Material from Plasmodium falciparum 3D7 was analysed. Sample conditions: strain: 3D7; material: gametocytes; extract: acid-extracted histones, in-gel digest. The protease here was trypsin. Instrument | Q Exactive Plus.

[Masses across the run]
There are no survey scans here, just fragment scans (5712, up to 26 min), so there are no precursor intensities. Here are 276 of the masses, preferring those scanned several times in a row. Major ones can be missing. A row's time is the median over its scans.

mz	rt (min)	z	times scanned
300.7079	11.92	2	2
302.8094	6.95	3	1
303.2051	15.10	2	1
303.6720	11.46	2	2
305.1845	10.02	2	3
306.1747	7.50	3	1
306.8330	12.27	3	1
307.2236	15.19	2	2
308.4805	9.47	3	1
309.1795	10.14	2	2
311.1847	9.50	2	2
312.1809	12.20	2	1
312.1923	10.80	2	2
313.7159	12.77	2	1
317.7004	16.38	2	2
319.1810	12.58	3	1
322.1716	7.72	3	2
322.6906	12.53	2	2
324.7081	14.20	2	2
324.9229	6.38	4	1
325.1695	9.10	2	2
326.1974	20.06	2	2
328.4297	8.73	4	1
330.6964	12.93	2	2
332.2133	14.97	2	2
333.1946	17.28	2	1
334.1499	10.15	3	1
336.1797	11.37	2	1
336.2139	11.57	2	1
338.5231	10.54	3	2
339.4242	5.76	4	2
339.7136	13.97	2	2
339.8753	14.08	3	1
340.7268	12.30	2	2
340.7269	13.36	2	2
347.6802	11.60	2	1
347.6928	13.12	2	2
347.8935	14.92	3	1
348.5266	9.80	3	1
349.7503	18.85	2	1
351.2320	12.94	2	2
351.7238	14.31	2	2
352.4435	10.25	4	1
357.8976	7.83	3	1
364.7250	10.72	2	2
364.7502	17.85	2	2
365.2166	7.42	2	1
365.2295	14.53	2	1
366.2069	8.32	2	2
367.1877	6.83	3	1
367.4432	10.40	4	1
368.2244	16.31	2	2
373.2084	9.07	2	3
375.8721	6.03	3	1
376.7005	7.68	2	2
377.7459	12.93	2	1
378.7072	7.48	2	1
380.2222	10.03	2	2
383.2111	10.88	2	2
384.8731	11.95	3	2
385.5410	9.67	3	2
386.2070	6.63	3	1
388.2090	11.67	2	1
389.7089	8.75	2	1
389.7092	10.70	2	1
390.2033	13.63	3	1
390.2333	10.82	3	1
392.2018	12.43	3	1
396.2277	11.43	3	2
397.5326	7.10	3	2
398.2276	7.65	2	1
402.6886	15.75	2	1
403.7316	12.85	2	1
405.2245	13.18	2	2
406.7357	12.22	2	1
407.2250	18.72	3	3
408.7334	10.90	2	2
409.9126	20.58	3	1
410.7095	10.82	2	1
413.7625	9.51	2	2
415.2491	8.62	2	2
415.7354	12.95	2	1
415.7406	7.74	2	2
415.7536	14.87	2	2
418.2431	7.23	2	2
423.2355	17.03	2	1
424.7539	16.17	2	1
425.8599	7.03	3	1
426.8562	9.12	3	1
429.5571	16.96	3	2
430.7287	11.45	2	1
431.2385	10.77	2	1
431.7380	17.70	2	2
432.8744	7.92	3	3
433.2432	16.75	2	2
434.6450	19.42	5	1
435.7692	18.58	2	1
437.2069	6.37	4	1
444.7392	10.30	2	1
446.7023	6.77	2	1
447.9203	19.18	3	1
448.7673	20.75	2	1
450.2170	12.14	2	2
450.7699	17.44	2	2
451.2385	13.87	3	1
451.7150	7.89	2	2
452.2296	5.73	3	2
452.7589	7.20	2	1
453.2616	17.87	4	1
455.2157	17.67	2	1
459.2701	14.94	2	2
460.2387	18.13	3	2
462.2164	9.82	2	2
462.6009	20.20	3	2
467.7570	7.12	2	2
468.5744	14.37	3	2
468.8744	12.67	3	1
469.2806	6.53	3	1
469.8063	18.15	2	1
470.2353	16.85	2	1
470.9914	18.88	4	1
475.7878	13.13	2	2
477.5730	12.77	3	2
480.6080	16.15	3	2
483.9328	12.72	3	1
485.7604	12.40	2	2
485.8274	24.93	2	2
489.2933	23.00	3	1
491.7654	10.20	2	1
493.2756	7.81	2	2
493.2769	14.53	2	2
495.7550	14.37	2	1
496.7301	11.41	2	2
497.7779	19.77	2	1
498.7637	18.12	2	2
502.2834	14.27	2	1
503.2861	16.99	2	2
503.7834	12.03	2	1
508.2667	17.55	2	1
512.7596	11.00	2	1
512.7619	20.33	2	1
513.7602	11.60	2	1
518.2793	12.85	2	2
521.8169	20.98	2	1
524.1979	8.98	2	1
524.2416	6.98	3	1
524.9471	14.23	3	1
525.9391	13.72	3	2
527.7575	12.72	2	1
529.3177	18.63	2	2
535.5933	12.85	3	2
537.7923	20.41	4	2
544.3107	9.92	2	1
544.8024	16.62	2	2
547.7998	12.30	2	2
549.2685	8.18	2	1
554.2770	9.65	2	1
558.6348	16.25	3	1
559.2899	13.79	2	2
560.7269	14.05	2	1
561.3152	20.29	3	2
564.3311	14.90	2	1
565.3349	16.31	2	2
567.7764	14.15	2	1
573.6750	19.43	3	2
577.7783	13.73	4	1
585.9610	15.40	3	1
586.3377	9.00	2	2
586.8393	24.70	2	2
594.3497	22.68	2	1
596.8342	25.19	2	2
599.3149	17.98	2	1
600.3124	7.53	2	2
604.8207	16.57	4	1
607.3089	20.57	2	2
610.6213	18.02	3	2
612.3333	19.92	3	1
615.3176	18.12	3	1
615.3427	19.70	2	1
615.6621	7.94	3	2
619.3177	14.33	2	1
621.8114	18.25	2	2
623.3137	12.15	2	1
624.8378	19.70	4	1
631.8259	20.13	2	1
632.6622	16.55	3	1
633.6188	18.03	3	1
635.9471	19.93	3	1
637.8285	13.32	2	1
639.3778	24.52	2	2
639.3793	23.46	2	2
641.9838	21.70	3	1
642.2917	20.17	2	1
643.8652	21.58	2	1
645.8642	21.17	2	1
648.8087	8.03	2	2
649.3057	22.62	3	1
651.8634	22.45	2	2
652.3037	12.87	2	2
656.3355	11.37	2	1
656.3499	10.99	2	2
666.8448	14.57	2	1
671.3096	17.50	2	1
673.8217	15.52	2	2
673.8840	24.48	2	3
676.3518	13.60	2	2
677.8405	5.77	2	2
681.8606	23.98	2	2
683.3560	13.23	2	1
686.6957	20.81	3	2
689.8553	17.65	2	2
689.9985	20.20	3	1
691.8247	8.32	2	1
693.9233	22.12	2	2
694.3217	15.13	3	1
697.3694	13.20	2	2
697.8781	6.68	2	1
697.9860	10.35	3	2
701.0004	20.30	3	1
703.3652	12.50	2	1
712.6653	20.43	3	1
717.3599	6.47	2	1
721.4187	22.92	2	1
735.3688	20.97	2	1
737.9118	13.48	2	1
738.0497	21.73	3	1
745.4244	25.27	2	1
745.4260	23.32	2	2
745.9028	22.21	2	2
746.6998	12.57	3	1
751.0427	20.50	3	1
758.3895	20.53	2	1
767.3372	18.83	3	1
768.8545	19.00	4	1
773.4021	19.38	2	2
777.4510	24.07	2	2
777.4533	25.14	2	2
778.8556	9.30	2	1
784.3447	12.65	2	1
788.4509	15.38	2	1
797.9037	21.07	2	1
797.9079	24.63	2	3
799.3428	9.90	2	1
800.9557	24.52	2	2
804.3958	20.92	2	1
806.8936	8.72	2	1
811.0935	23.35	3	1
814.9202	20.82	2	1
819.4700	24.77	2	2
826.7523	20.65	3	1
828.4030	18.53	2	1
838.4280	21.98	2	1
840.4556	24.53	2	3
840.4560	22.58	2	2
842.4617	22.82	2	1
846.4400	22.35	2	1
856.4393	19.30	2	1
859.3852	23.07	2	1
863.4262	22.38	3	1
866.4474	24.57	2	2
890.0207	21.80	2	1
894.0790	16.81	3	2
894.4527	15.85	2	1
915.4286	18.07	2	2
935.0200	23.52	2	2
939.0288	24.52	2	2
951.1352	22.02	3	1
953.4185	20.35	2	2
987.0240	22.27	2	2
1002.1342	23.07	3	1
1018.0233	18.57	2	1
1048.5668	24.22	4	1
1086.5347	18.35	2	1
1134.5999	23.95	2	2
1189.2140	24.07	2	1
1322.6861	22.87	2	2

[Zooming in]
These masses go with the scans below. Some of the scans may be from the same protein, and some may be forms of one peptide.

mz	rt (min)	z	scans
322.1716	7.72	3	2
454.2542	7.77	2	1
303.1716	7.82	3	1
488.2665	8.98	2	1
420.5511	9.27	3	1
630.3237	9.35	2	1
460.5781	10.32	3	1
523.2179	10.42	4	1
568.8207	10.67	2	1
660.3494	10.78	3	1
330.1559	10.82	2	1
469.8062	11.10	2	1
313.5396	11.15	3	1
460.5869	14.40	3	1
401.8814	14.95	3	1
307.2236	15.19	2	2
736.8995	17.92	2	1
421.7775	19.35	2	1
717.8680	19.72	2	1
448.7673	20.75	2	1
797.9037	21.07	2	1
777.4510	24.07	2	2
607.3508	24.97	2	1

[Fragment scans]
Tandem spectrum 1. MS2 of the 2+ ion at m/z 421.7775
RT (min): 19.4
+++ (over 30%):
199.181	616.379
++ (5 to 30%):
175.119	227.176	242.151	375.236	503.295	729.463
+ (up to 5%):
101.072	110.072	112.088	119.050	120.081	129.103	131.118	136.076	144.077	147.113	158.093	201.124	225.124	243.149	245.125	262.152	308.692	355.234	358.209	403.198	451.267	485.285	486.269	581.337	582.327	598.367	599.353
Interpretation: LILQLSR
Probability correct: 99%
From: Eukaryotic translation initiation factor 3 subunit A (PF3D7_1212700, Q8I5S6)
Fragment matches: {"y1": 175.119, "y2": 262.152, "y3": 375.236, "y4": 503.295, "y5": 616.379, "y5^2+": 308.692, "y6": 729.463, "b2": 227.176, "y1-NH3": 158.093, "y2-NH3": 245.125, "y3-NH3": 358.209, "y4-H2O": 485.285, "y4-NH3": 486.269, "y5-H2O": 598.367, "y5-NH3": 599.353, "a2": 199.181, "LS internal": 201.124, "LQ internal": 242.151, "ILQ internal": 355.234, "immonium Q": 101.072, "immonium R-NH3": 112.088}

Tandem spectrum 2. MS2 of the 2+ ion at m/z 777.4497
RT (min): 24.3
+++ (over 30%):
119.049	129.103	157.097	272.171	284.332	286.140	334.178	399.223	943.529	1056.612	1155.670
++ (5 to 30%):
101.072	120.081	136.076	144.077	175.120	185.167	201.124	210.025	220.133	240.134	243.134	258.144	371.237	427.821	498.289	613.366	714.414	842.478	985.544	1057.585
Interpretation: GVELVITQTLEVPR
Probability correct: 99%
From: PhIL1 interacting protein PIP3 (PF3D7_1430800, Q8ILF6)
Fragment matches: {"y1": 175.120, "y2": 272.171, "y3": 371.237, "y5": 613.366, "y6": 714.414, "y7": 842.478, "y8": 943.529, "y9": 1056.612, "y10": 1155.670, "b2": 157.097, "b3": 286.140, "b4": 399.223, "b5": 498.289, "a2": 129.103, "a3": 258.144, "EL internal": 243.134, "immonium Q": 101.072}

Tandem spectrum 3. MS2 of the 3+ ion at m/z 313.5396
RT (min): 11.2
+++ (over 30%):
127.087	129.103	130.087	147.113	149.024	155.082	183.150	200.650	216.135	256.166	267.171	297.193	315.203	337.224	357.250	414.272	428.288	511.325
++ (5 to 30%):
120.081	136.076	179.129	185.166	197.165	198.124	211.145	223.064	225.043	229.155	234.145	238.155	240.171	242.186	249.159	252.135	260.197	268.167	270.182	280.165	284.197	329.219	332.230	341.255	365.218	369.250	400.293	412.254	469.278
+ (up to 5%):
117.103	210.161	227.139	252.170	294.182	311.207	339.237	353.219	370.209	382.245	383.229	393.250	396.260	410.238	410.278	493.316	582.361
Interpretation: SKVIPGPIK
Probability correct: 99%
From: PhIL1 interacting protein PIP3 (PF3D7_1430800, Q8ILF6)
Fragment matches: {"y1": 147.113, "y2": 260.197, "y3": 357.250, "y3^2+": 179.129, "y4": 414.272, "y5": 511.325, "y5^2+": 256.166, "b2": 216.135, "b3": 315.203, "b4": 428.288, "b6": 582.361, "y1-H2O": 129.103, "y1-NH3": 130.087, "y2-H2O": 242.186, "y3-H2O": 339.237, "y4-H2O": 396.260, "b2-H2O": 198.124, "b3-H2O": 297.193, "b4-H2O": 410.278, "a4": 400.293, "PG-CO internal": 127.087, "PG internal": 155.082, "IP-CO internal": 183.150, "IP internal": 211.145, "PGP internal": 252.135, "IPG internal": 268.167, "KVI internal": 341.255, "IPGP internal": 365.218}

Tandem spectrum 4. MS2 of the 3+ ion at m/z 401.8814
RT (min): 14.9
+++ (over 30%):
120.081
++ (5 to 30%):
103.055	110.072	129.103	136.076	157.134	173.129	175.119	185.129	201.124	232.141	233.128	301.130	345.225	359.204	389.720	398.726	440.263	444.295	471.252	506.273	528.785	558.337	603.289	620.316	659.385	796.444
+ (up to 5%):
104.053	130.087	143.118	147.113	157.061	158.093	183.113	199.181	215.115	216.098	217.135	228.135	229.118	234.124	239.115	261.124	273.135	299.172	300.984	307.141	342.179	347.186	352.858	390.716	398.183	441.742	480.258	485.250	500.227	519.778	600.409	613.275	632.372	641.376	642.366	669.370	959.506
Interpretation: FPYHTNVIGR
Probability correct: 99%
From: Sphingomyelin phosphodiesterase (PF3D7_1238600, Q8I537)
Fragment matches: {"y1": 175.119, "y2": 232.141, "y3": 345.225, "y4": 444.295, "y5": 558.337, "y6": 659.385, "y7": 796.444, "y7^2+": 398.726, "y8": 959.506, "y8^2+": 480.258, "y9^2+": 528.785, "y9^3+": 352.858, "y1-NH3": 158.093, "y2-NH3": 215.115, "y6-H2O": 641.376, "y7-H2O^2+": 389.720, "y8-H2O^2+": 471.252, "y9-H2O^2+": 519.778, "a2": 217.135, "TN internal": 216.098, "PY-CO internal": 233.128, "HT internal": 239.115, "PY internal": 261.124, "YH-CO internal": 273.135, "YH internal": 301.130, "PYH internal": 398.183, "PYHTN internal": 613.275, "immonium H": 110.072, "immonium F": 120.081, "immonium Y": 136.076}

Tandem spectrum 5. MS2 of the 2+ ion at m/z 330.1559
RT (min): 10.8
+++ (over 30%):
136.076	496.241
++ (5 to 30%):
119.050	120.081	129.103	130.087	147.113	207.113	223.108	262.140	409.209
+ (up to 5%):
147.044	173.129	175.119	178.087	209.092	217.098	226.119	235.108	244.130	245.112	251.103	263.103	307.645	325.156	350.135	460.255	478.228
Interpretation: unassigned

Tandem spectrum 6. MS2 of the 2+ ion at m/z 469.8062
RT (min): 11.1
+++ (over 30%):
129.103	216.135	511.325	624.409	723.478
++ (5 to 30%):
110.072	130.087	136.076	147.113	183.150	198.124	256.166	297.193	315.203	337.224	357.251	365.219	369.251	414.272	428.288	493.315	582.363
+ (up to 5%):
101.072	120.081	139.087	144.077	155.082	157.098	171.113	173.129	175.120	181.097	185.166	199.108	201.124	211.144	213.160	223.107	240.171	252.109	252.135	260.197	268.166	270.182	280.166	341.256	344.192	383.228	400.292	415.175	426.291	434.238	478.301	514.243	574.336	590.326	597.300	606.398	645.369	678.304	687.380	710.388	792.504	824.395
Same neutral mass as scan 3, in a different charge state and at about the same time. Recurring here: that scan's b4, b6, y1, y2, y3, y4, y5 and y5^2+.
Interpretation: SKVIPGPIK
Probability correct: 99%
From: PhIL1 interacting protein PIP3 (PF3D7_1430800, Q8ILF6)
Fragment matches: {"y1": 147.113, "y2": 260.197, "y3": 357.251, "y4": 414.272, "y5": 511.325, "y5^2+": 256.166, "y6": 624.409, "y7": 723.478, "y8^2+": 426.291, "b2": 216.135, "b3": 315.203, "b4": 428.288, "b6": 582.363, "b8": 792.504, "y1-H2O": 129.103, "y1-NH3": 130.087, "b2-H2O": 198.124, "b2-NH3": 199.108, "b3-H2O": 297.193, "a4": 400.292, "PG internal": 155.082, "IP-CO internal": 183.150, "VI-CO internal": 185.166, "IP internal": 211.144, "VI internal": 213.160, "PGP internal": 252.135, "IPG internal": 268.166, "KVI internal": 341.256, "IPGP internal": 365.219}

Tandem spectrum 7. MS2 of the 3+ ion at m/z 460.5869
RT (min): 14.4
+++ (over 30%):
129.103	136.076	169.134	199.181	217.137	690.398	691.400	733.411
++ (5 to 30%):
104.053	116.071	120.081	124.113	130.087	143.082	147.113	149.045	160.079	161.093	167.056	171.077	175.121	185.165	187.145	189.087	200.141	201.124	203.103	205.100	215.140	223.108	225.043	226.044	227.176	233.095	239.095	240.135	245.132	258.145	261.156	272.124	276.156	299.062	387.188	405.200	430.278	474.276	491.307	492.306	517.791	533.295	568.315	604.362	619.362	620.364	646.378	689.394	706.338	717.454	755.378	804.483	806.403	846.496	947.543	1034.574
Interpretation: LMTSTISIKEEK
Probability correct: 99%
From: Nuclear segregation protein (PF3D7_0617200, C6KT13)
Fragment matches: {"y1": 147.113, "y2": 276.156, "y3": 405.200, "y3^2+": 203.103, "y4": 533.295, "y5": 646.378, "y6": 733.411, "y7": 846.496, "y8": 947.543, "y8^2+": 474.276, "y9": 1034.574, "y9^2+": 517.791, "y10^2+": 568.315, "b2": 245.132, "y1-H2O": 129.103, "y1-NH3": 130.087, "y2-H2O": 258.145, "y3-H2O": 387.188, "a2": 217.137, "immonium M": 104.053}

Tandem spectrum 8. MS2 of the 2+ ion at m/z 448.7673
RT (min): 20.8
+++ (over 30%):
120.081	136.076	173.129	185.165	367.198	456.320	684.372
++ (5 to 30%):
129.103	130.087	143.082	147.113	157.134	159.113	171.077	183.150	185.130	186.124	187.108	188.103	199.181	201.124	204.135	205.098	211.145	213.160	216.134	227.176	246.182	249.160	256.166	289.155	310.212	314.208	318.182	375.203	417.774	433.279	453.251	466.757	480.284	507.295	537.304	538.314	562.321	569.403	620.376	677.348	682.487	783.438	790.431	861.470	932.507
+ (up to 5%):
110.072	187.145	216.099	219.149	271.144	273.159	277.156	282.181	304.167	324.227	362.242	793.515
Interpretation: IVFGLYGK
Probability correct: 99%
From: Peptidyl-prolyl cis-trans isomerase (PF3D7_1115600, Q8IIK8)
Fragment matches: {"y1": 147.113, "y2": 204.135, "y3": 367.198, "y4": 480.284, "y5": 537.304, "y6": 684.372, "y7": 783.438, "b2": 213.160, "y1-H2O": 129.103, "y1-NH3": 130.087, "y2-H2O": 186.124, "y2-NH3": 187.108, "a2": 185.165, "FG internal": 205.098, "LY-CO internal": 249.160, "LY internal": 277.156, "VFG internal": 304.167, "FGL internal": 318.182, "immonium F": 120.081, "immonium Y": 136.076}

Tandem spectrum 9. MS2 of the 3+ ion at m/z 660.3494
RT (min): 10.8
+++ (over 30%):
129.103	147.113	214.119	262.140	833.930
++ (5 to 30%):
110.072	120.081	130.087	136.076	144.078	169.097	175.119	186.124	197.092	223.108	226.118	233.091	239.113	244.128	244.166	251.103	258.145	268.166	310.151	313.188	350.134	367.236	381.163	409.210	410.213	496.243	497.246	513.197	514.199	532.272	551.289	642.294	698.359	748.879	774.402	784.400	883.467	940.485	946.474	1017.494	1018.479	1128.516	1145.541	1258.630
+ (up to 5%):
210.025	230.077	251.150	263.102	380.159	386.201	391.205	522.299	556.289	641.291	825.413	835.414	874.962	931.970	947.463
Interpretation: VNVVATHLQAGDNKEQQK
Probability correct: 99%
From: Sphingomyelin phosphodiesterase (PF3D7_1238600, Q8I537)
Fragment matches: {"y1": 147.113, "y4": 532.272, "y6": 774.402, "y8": 946.474, "y9": 1017.494, "y10": 1145.541, "y11": 1258.630, "y12^2+": 698.359, "y13^2+": 748.879, "y14^2+": 784.400, "y15^2+": 833.930, "y15^3+": 556.289, "y16^2+": 883.467, "y17^2+": 940.485, "b2": 214.119, "b3": 313.188, "y1-H2O": 129.103, "y1-NH3": 130.087, "y2-NH3": 258.145, "y3-NH3": 386.201, "y10-NH3": 1128.516, "y15-NH3^2+": 825.413, "y16-NH3^2+": 874.962, "y17-NH3^2+": 931.970, "b2-NH3": 197.092, "a2": 186.124, "DN internal": 230.077, "TH internal": 239.113, "HL internal": 251.150, "ATH internal": 310.151, "immonium H": 110.072}

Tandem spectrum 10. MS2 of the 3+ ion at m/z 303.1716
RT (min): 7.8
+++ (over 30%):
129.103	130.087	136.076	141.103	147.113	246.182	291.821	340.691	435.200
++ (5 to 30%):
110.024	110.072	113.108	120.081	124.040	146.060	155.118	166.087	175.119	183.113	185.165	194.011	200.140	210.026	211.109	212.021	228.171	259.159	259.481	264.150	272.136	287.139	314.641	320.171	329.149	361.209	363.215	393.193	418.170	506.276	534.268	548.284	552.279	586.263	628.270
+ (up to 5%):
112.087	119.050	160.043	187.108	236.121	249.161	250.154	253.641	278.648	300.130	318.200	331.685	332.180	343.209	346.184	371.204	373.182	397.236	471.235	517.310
Interpretation: NIYRDVK
Probability correct: 99%
From: PhIL1 interacting protein PIP3 (PF3D7_1430800, Q8ILF6)
Fragment matches: {"y1": 147.113, "y2": 246.182, "y3": 361.209, "y4": 517.310, "y4^2+": 259.159, "y5^2+": 340.691, "y6^2+": 397.236, "y1-H2O": 129.103, "y1-NH3": 130.087, "y2-H2O": 228.171, "y4-H2O^2+": 250.154, "y5-H2O^2+": 331.685, "y5-NH3^2+": 332.180, "b2-NH3": 211.109, "a2": 200.140, "RDV internal": 371.204, "YRD internal": 435.200, "YRDV internal": 534.268, "IYRD internal": 548.284, "immonium R-NH3": 112.087, "immonium Y": 136.076}

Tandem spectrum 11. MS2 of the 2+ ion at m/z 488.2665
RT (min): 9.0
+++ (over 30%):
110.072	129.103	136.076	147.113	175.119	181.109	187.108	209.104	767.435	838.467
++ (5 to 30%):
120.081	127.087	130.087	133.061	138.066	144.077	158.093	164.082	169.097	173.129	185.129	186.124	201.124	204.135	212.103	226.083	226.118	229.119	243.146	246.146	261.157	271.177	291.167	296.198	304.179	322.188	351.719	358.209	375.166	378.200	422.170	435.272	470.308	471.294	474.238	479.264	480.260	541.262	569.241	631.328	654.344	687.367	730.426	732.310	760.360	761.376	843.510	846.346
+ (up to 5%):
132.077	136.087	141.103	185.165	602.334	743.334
Interpretation: HALIYSSGK
Probability correct: 99%
From: Sphingomyelin phosphodiesterase (PF3D7_1238600, Q8I537)
Fragment matches: {"y1": 147.113, "y2": 204.135, "y3": 291.167, "y4": 378.200, "y5": 541.262, "y6": 654.344, "y7": 767.435, "y8": 838.467, "b2": 209.104, "b3": 322.188, "b4": 435.272, "y1-H2O": 129.103, "y1-NH3": 130.087, "y2-H2O": 186.124, "y2-NH3": 187.108, "b3-H2O": 304.179, "a2": 181.109, "p-H2O^2+": 479.264, "AL internal": 185.129, "immonium H": 110.072, "immonium Y": 136.076}

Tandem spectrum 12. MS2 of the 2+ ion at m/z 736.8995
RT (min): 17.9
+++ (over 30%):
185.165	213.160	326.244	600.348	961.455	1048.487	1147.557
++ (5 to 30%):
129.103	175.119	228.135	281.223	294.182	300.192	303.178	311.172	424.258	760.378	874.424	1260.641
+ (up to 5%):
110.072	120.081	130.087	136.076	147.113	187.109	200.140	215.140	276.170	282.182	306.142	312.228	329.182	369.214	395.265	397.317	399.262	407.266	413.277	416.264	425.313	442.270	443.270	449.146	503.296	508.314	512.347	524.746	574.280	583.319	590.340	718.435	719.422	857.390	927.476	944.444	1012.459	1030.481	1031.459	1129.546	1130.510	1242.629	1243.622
Interpretation: LVIVSSNC(cam)PSIQR
Probability correct: 99%
From: 60S ribosomal protein L30e, putative (PF3D7_1019400, Q8IJK8)
Fragment matches: {"y1": 175.119, "y2": 303.178, "y3": 416.264, "y4": 503.296, "y5": 600.348, "y6": 760.378, "y7": 874.424, "y8": 961.455, "y9": 1048.487, "y9^2+": 524.746, "y10": 1147.557, "y10^2+": 574.280, "y11": 1260.641, "b2": 213.160, "b3": 326.244, "b4": 425.313, "b5": 512.347, "y5-NH3": 583.319, "y7-NH3": 857.390, "y9-H2O": 1030.481, "y9-NH3": 1031.459, "y10-H2O": 1129.546, "y11-H2O": 1242.629, "y11-NH3": 1243.622, "a2": 185.165, "a4": 397.317, "VS internal": 187.109, "IVS-H2O internal": 282.182, "IVS internal": 300.192, "SIQ-H2O internal": 311.172, "VIV internal": 312.228, "SIQ internal": 329.182, "VIVS internal": 399.262, "SSNC(cam) internal": 449.146}

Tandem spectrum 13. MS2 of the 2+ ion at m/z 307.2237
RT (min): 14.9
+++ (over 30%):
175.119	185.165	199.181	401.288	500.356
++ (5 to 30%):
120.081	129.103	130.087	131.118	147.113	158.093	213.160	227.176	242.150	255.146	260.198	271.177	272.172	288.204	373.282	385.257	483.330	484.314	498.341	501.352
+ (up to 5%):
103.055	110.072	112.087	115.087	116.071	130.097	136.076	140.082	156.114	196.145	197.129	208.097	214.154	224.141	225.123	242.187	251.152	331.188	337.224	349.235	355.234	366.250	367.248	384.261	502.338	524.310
Interpretation: no confident match

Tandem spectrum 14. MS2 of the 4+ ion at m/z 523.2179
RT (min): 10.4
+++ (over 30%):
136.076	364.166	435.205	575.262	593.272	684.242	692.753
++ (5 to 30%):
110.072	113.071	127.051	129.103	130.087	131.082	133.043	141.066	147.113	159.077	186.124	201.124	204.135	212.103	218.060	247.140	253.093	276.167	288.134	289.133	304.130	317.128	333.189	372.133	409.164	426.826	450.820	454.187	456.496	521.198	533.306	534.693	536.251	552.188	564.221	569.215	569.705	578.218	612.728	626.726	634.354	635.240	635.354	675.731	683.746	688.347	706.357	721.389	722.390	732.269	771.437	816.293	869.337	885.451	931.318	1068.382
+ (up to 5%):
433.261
Interpretation: C(cam)GVHDYHGDNNDLGTAC(cam)GK
Probability correct: 99%
From: 60S ribosomal protein L30e, putative (PF3D7_1019400, Q8IJK8)
Fragment matches: {"y1": 147.113, "y2": 204.135, "y3": 364.166, "y4": 435.205, "y5": 536.251, "y6": 593.272, "y7": 706.357, "b2": 218.060, "b3": 317.128, "b4": 454.187, "b5": 569.215, "b7": 869.337, "b9^2+": 521.198, "b10^2+": 578.218, "b11^2+": 635.240, "b12^2+": 692.753, "y1-H2O": 129.103, "y1-NH3": 130.087, "y2-H2O": 186.124, "y6-H2O": 575.262, "y6-H2O^2+": 288.134, "y7-H2O": 688.347, "b10-NH3^2+": 569.705, "b11-NH3^2+": 626.726, "b12-H2O^2+": 683.746, "b12-NH3^2+": 684.242, "a1": 133.043, "a3": 289.133, "HD internal": 253.093, "immonium H": 110.072, "immonium Y": 136.076}
Further peaks fit a co-eluting peptide: GTYSTTVTGR/2 at m/z 521.76, with b2 159.077, y3 333.189, y5 533.306, y6 634.354, y7 721.389

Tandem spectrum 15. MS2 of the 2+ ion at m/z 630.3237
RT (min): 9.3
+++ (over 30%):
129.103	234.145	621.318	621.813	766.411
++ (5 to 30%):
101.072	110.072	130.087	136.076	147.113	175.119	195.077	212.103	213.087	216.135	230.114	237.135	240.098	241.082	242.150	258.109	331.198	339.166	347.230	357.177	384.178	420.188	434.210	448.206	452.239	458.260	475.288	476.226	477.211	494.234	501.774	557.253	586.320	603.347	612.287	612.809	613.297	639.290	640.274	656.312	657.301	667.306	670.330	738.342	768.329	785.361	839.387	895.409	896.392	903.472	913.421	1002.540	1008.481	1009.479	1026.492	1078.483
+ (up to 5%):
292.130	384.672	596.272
Interpretation: QEVHYQQISK
Probability correct: 99%
From: PhIL1 interacting protein PIP3 (PF3D7_1430800, Q8ILF6)
Fragment matches: {"y1": 147.113, "y2": 234.145, "y3": 347.230, "y4": 475.288, "y5": 603.347, "y6": 766.411, "y7": 903.472, "y7^2+": 452.239, "y8": 1002.540, "y8^2+": 501.774, "b2": 258.109, "b3": 357.177, "b4": 494.234, "b5": 657.301, "b6": 785.361, "b7": 913.421, "y1-H2O": 129.103, "y1-NH3": 130.087, "y2-H2O": 216.135, "y4-NH3": 458.260, "y5-NH3": 586.320, "b2-H2O": 240.098, "b2-NH3": 241.082, "b3-H2O": 339.166, "b4-H2O": 476.226, "b4-NH3": 477.211, "b5-H2O": 639.290, "b5-NH3": 640.274, "b6-NH3": 768.329, "b6-H2O^2+": 384.178, "b6-NH3^2+": 384.672, "b7-H2O": 895.409, "b7-NH3": 896.392, "b7-H2O^2+": 448.206, "b8-NH3": 1009.479, "a1": 101.072, "a2": 230.114, "p-H2O^2+": 621.318, "p-NH3^2+": 621.813, "VH internal": 237.135, "QI internal": 242.150, "YQ internal": 292.130, "YQQ internal": 420.188, "immonium H": 110.072, "immonium Y": 136.076}
Further peaks fit a co-eluting peptide: KKHEAIETDTAAYEER/3 at m/z 630.98, with y1 175.119, y4 596.272, y5 667.306, y6 738.342, y7 839.387

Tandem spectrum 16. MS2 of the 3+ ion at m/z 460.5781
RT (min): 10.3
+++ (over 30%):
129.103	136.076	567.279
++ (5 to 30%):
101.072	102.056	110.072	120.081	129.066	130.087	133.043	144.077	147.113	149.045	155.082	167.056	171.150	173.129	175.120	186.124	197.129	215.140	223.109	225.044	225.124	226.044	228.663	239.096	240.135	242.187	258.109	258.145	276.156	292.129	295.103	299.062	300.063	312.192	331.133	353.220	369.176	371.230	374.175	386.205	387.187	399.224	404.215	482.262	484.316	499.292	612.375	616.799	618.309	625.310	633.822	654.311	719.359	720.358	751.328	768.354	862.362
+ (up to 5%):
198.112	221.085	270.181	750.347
Interpretation: LKELQNSYQEK
Probability correct: 99%
From: Nuclear segregation protein (PF3D7_0617200, C6KT13)
Fragment matches: {"y1": 147.113, "y2": 276.156, "y3": 404.215, "y4": 567.279, "y5": 654.311, "y6": 768.354, "y10^2+": 633.822, "b2": 242.187, "b3": 371.230, "b4": 484.316, "b5": 612.375, "y1-H2O": 129.103, "y1-NH3": 130.087, "y2-H2O": 258.145, "y3-H2O": 386.205, "y3-NH3": 387.187, "y6-H2O": 750.347, "y6-NH3": 751.328, "y10-NH3^2+": 625.310, "b3-H2O": 353.220, "QE internal": 258.109, "YQ internal": 292.129, "KELQ internal": 499.292, "immonium Q": 101.072, "immonium E": 102.056, "immonium Y": 136.076}

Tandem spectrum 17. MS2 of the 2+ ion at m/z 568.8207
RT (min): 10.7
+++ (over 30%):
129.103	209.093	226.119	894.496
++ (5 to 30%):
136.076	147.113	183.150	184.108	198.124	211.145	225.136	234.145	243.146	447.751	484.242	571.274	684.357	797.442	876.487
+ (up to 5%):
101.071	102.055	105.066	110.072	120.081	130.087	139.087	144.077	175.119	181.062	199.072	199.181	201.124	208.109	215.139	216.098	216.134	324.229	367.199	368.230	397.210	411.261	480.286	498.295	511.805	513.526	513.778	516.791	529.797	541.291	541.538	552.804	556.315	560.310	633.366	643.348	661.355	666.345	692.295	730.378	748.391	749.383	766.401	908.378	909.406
Interpretation: NKPLLSSYSK
Probability correct: 99%
From: Nuclear segregation protein (PF3D7_0617200, C6KT13)
Fragment matches: {"y1": 147.113, "y2": 234.145, "y3": 397.210, "y4": 484.242, "y5": 571.274, "y6": 684.357, "y7": 797.442, "y8": 894.496, "y8^2+": 447.751, "b2": 243.146, "y1-H2O": 129.103, "y1-NH3": 130.087, "y2-H2O": 216.134, "y6-H2O": 666.345, "y8-H2O": 876.487, "b2-H2O": 225.136, "b2-NH3": 226.119, "p-NH3^2+": 560.310, "PL-CO internal": 183.150, "LS internal": 201.124, "PL internal": 211.145, "PLL internal": 324.229, "PLLS internal": 411.261, "PLLSS internal": 498.295, "PLLSSY internal": 661.355, "immonium Y": 136.076}

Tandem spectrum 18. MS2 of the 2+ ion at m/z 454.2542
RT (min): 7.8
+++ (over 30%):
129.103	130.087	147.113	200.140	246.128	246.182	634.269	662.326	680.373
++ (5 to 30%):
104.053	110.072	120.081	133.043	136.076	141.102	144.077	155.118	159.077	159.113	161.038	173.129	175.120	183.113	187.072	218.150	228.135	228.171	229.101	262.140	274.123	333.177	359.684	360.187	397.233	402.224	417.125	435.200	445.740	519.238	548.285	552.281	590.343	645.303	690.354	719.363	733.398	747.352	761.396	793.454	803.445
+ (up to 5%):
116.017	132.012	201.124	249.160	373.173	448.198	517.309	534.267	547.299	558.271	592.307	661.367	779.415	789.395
Same neutral mass as scan 10, at another charge and at about the same time. The peaks in common include that scan's y1, y2, y4 and y6^2+.
Interpretation: NIYRDVK
Probability correct: 99%
From: PhIL1 interacting protein PIP3 (PF3D7_1430800, Q8ILF6)
Fragment matches: {"y1": 147.113, "y2": 246.182, "y4": 517.309, "y5": 680.373, "y6": 793.454, "y6^2+": 397.233, "b2": 228.135, "b4": 547.299, "b5": 662.326, "b6": 761.396, "y1-H2O": 129.103, "y1-NH3": 130.087, "y2-H2O": 228.171, "b5-NH3": 645.303, "a2": 200.140, "a6": 733.398, "p-NH3^2+": 445.740, "YRD internal": 435.200, "YRDV internal": 534.267, "IYRD internal": 548.285, "immonium Y": 136.076}

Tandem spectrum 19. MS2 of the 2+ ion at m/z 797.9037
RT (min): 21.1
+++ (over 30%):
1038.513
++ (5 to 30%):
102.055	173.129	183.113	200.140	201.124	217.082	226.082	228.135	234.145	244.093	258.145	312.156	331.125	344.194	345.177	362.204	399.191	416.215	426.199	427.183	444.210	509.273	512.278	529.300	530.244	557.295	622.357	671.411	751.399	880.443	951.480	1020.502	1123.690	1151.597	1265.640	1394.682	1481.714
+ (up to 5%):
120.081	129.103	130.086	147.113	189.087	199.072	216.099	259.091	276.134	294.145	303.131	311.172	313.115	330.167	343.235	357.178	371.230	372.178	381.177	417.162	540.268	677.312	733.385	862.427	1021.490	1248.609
Interpretation: ISENISAEELFQSK
Probability correct: 99%
From: PhIL1 interacting protein PIP3 (PF3D7_1430800, Q8ILF6)
Fragment matches: {"y1": 147.113, "y2": 234.145, "y3": 362.204, "y4": 509.273, "y5": 622.357, "y6": 751.399, "y7": 880.443, "y8": 951.480, "y9": 1038.513, "y10": 1151.597, "y11": 1265.640, "y12": 1394.682, "y13": 1481.714, "b2": 201.124, "b3": 330.167, "b4": 444.210, "b5": 557.295, "y1-H2O": 129.103, "y1-NH3": 130.086, "y3-H2O": 344.194, "y3-NH3": 345.177, "y6-H2O": 733.385, "y7-H2O": 862.427, "y9-H2O": 1020.502, "y9-NH3": 1021.490, "y11-NH3": 1248.609, "b2-H2O": 183.113, "b3-H2O": 312.156, "b4-H2O": 426.199, "b4-NH3": 427.183, "b5-NH3": 540.268, "a2": 173.129, "a4": 416.215, "a5": 529.300, "SE-CO internal": 189.087, "SE-H2O internal": 199.072, "NI-CO internal": 200.140, "QS internal": 216.099, "SE internal": 217.082, "EN-H2O internal": 226.082, "NI internal": 228.135, "EN internal": 244.093, "EE internal": 259.091, "FQ internal": 276.134, "SEN-H2O internal": 313.115, "SEN internal": 331.125, "ENI internal": 357.178, "EEL internal": 372.178, "SAEE internal": 417.162, "immonium E": 102.055, "immonium F": 120.081}

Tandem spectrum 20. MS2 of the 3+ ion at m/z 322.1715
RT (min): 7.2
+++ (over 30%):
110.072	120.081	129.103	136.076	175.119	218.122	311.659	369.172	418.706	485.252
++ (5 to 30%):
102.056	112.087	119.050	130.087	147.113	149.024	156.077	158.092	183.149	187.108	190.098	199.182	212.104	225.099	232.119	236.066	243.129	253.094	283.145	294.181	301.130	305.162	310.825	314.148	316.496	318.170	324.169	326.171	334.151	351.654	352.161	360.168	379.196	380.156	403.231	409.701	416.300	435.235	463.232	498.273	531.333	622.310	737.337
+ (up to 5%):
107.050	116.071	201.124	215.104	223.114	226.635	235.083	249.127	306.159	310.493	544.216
Interpretation: KVDHYFR
Probability correct: 99%
From: Eukaryotic translation initiation factor 3 subunit A (PF3D7_1212700, Q8I5S6)
Fragment matches: {"y1": 175.119, "y3": 485.252, "y3^2+": 243.129, "y4": 622.310, "y4^2+": 311.659, "y5": 737.337, "y5^2+": 369.172, "y6^2+": 418.706, "y1-NH3": 158.092, "y2-NH3": 305.162, "y5-H2O^2+": 360.168, "y6-H2O^2+": 409.701, "b3-NH3": 326.171, "b4-NH3": 463.232, "b4-NH3^2+": 232.119, "p-NH3^3+": 316.496, "VD-CO internal": 187.108, "VD internal": 215.104, "DH-CO internal": 225.099, "DH internal": 253.094, "HY internal": 301.130, "VDH internal": 352.161, "immonium H": 110.072, "immonium R-NH3": 112.087, "immonium F": 120.081, "immonium Y": 136.076}

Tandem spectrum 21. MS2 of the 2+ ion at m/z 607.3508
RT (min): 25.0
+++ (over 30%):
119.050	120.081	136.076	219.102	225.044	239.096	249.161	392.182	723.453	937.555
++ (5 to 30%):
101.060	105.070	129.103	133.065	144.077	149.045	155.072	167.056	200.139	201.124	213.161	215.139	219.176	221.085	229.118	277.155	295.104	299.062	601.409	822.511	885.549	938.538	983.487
Interpretation: YIDVPILQPR
Probability correct: 90%
From: PhIL1 interacting protein PIP3 (PF3D7_1430800, Q8ILF6)
Fragment matches: {"y6": 723.453, "y7": 822.511, "y8": 937.555, "b2": 277.155, "b3": 392.182, "a2": 249.161, "immonium Y": 136.076}

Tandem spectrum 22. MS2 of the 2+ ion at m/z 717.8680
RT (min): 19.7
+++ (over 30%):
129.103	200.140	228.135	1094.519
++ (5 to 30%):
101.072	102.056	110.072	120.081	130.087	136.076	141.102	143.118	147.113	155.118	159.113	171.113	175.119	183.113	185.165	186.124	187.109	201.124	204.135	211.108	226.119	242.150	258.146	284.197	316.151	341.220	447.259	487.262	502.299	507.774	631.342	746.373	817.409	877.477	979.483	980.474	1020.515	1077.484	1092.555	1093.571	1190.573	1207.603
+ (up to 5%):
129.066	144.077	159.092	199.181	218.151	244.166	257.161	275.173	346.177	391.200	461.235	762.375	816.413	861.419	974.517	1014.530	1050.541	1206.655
Interpretation: NILNYADENIQK
Probability correct: 99%
From: Eukaryotic translation initiation factor 3 subunit A (PF3D7_1212700, Q8I5S6)
Fragment matches: {"y1": 147.113, "y2": 275.173, "y4": 502.299, "y5": 631.342, "y6": 746.373, "y7": 817.409, "y8": 980.474, "y9": 1094.519, "y10": 1207.603, "b2": 228.135, "b3": 341.220, "y1-H2O": 129.103, "y1-NH3": 130.087, "y2-H2O": 257.161, "y2-NH3": 258.146, "y9-NH3": 1077.484, "y10-NH3": 1190.573, "b2-NH3": 211.108, "a2": 200.140, "IQ internal": 242.150, "LNY internal": 391.200, "immonium Q": 101.072, "immonium E": 102.056, "immonium Y": 136.076}

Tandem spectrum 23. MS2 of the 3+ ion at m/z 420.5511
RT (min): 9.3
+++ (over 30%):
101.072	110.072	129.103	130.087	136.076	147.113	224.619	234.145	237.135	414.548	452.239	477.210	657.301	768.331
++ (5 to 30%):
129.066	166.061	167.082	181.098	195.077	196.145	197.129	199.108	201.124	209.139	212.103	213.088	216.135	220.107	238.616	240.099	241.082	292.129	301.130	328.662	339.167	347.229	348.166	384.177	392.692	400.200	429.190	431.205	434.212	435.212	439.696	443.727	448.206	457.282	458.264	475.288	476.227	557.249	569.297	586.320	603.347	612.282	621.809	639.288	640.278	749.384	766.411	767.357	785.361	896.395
Same neutral mass as scan 15, in a different charge state and at about the same time. The peaks in common include that scan's b6, y1, y2, y3, y4, y5, y6 and y7^2+.
Interpretation: QEVHYQQISK
Probability correct: 99%
From: PhIL1 interacting protein PIP3 (PF3D7_1430800, Q8ILF6)
Fragment matches: {"y1": 147.113, "y2": 234.145, "y3": 347.229, "y4": 475.288, "y5": 603.347, "y6": 766.411, "y7^2+": 452.239, "b5": 657.301, "b6": 785.361, "y1-H2O": 129.103, "y1-NH3": 130.087, "y2-H2O": 216.135, "y4-H2O": 457.282, "y4-NH3": 458.264, "y5-NH3": 586.320, "y6-NH3": 749.384, "y7-NH3^2+": 443.727, "b2-H2O": 240.099, "b2-NH3": 241.082, "b3-H2O": 339.167, "b4-H2O": 476.227, "b4-NH3": 477.210, "b4-H2O^2+": 238.616, "b5-H2O": 639.288, "b5-NH3": 640.278, "b6-NH3": 768.331, "b6-H2O^2+": 384.177, "b7-NH3": 896.395, "b7-H2O^2+": 448.206, "a1": 101.072, "p-H2O^3+": 414.548, "IS internal": 201.124, "VH-CO internal": 209.139, "VH internal": 237.135, "YQ internal": 292.129, "HY internal": 301.130, "VHY internal": 400.200, "HYQ internal": 429.190, "HYQQ internal": 557.249, "immonium H": 110.072, "immonium Y": 136.076}

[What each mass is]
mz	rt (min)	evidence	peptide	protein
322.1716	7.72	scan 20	KVDHYFR	Eukaryotic translation initiation factor 3 subunit A (Q8I5S6)
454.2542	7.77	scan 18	NIYRDVK	PhIL1 interacting protein PIP3 (Q8ILF6)
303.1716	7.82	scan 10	NIYRDVK	PhIL1 interacting protein PIP3 (Q8ILF6)
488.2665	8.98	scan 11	HALIYSSGK	Sphingomyelin phosphodiesterase (Q8I537)
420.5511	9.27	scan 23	QEVHYQQISK	PhIL1 interacting protein PIP3 (Q8ILF6)
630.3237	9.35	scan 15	QEVHYQQISK	PhIL1 interacting protein PIP3 (Q8ILF6)
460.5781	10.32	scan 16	LKELQNSYQEK	Nuclear segregation protein (C6KT13)
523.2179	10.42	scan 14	C(cam)GVHDYHGDNNDLGTAC(cam)GK	60S ribosomal protein L30e, putative (Q8IJK8)
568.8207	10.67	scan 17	NKPLLSSYSK	Nuclear segregation protein (C6KT13)
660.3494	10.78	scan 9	VNVVATHLQAGDNKEQQK	Sphingomyelin phosphodiesterase (Q8I537)
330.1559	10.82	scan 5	no label	-
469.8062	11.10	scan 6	SKVIPGPIK	PhIL1 interacting protein PIP3 (Q8ILF6)
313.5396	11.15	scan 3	SKVIPGPIK	PhIL1 interacting protein PIP3 (Q8ILF6)
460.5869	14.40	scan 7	LMTSTISIKEEK	Nuclear segregation protein (C6KT13)
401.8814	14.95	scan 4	FPYHTNVIGR	Sphingomyelin phosphodiesterase (Q8I537)
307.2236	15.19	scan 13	no label	-
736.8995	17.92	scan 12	LVIVSSNC(cam)PSIQR	60S ribosomal protein L30e, putative (Q8IJK8)
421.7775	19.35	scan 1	LILQLSR	Eukaryotic translation initiation factor 3 subunit A (Q8I5S6)
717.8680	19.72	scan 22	NILNYADENIQK	Eukaryotic translation initiation factor 3 subunit A (Q8I5S6)
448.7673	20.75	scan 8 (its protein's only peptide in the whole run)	IVFGLYGK	Peptidyl-prolyl cis-trans isomerase (Q8IIK8) (rests on one peptide)
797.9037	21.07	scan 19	ISENISAEELFQSK	PhIL1 interacting protein PIP3 (Q8ILF6)
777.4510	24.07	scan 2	GVELVITQTLEVPR	PhIL1 interacting protein PIP3 (Q8ILF6)
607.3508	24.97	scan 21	YIDVPILQPR	PhIL1 interacting protein PIP3 (Q8ILF6)

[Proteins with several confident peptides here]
- Scans 1, 20 and 22: 3 peptides of Eukaryotic translation initiation factor 3 subunit A (PF3D7_1212700, Q8I5S6). These scans cover residues 494-505, 550-556 and 848-854 of its 1377 residues.
- Scans 2, 3, 6, 10, 15, 18, 19, 21 and 23: 6 peptides of PhIL1 interacting protein PIP3 (PF3D7_1430800, Q8ILF6). These scans cover residues 30-59, 118-137 and 142-155 of its 265 residues.
- Scans 4, 9 and 11: 3 peptides of Sphingomyelin phosphodiesterase (PF3D7_1238600, Q8I537). These scans cover residues 78-87, 195-203 and 225-242 of its 393 residues.
- Scans 7, 16 and 17: 3 peptides of Nuclear segregation protein (PF3D7_0617200, C6KT13). These scans cover residues 124-135, 147-156 and 197-207 of its 446 residues.
- Scans 12 and 14: 2 peptides of 60S ribosomal protein L30e, putative (PF3D7_1019400, Q8IJK8). These scans cover residues 44-56 and 68-86 of its 108 residues.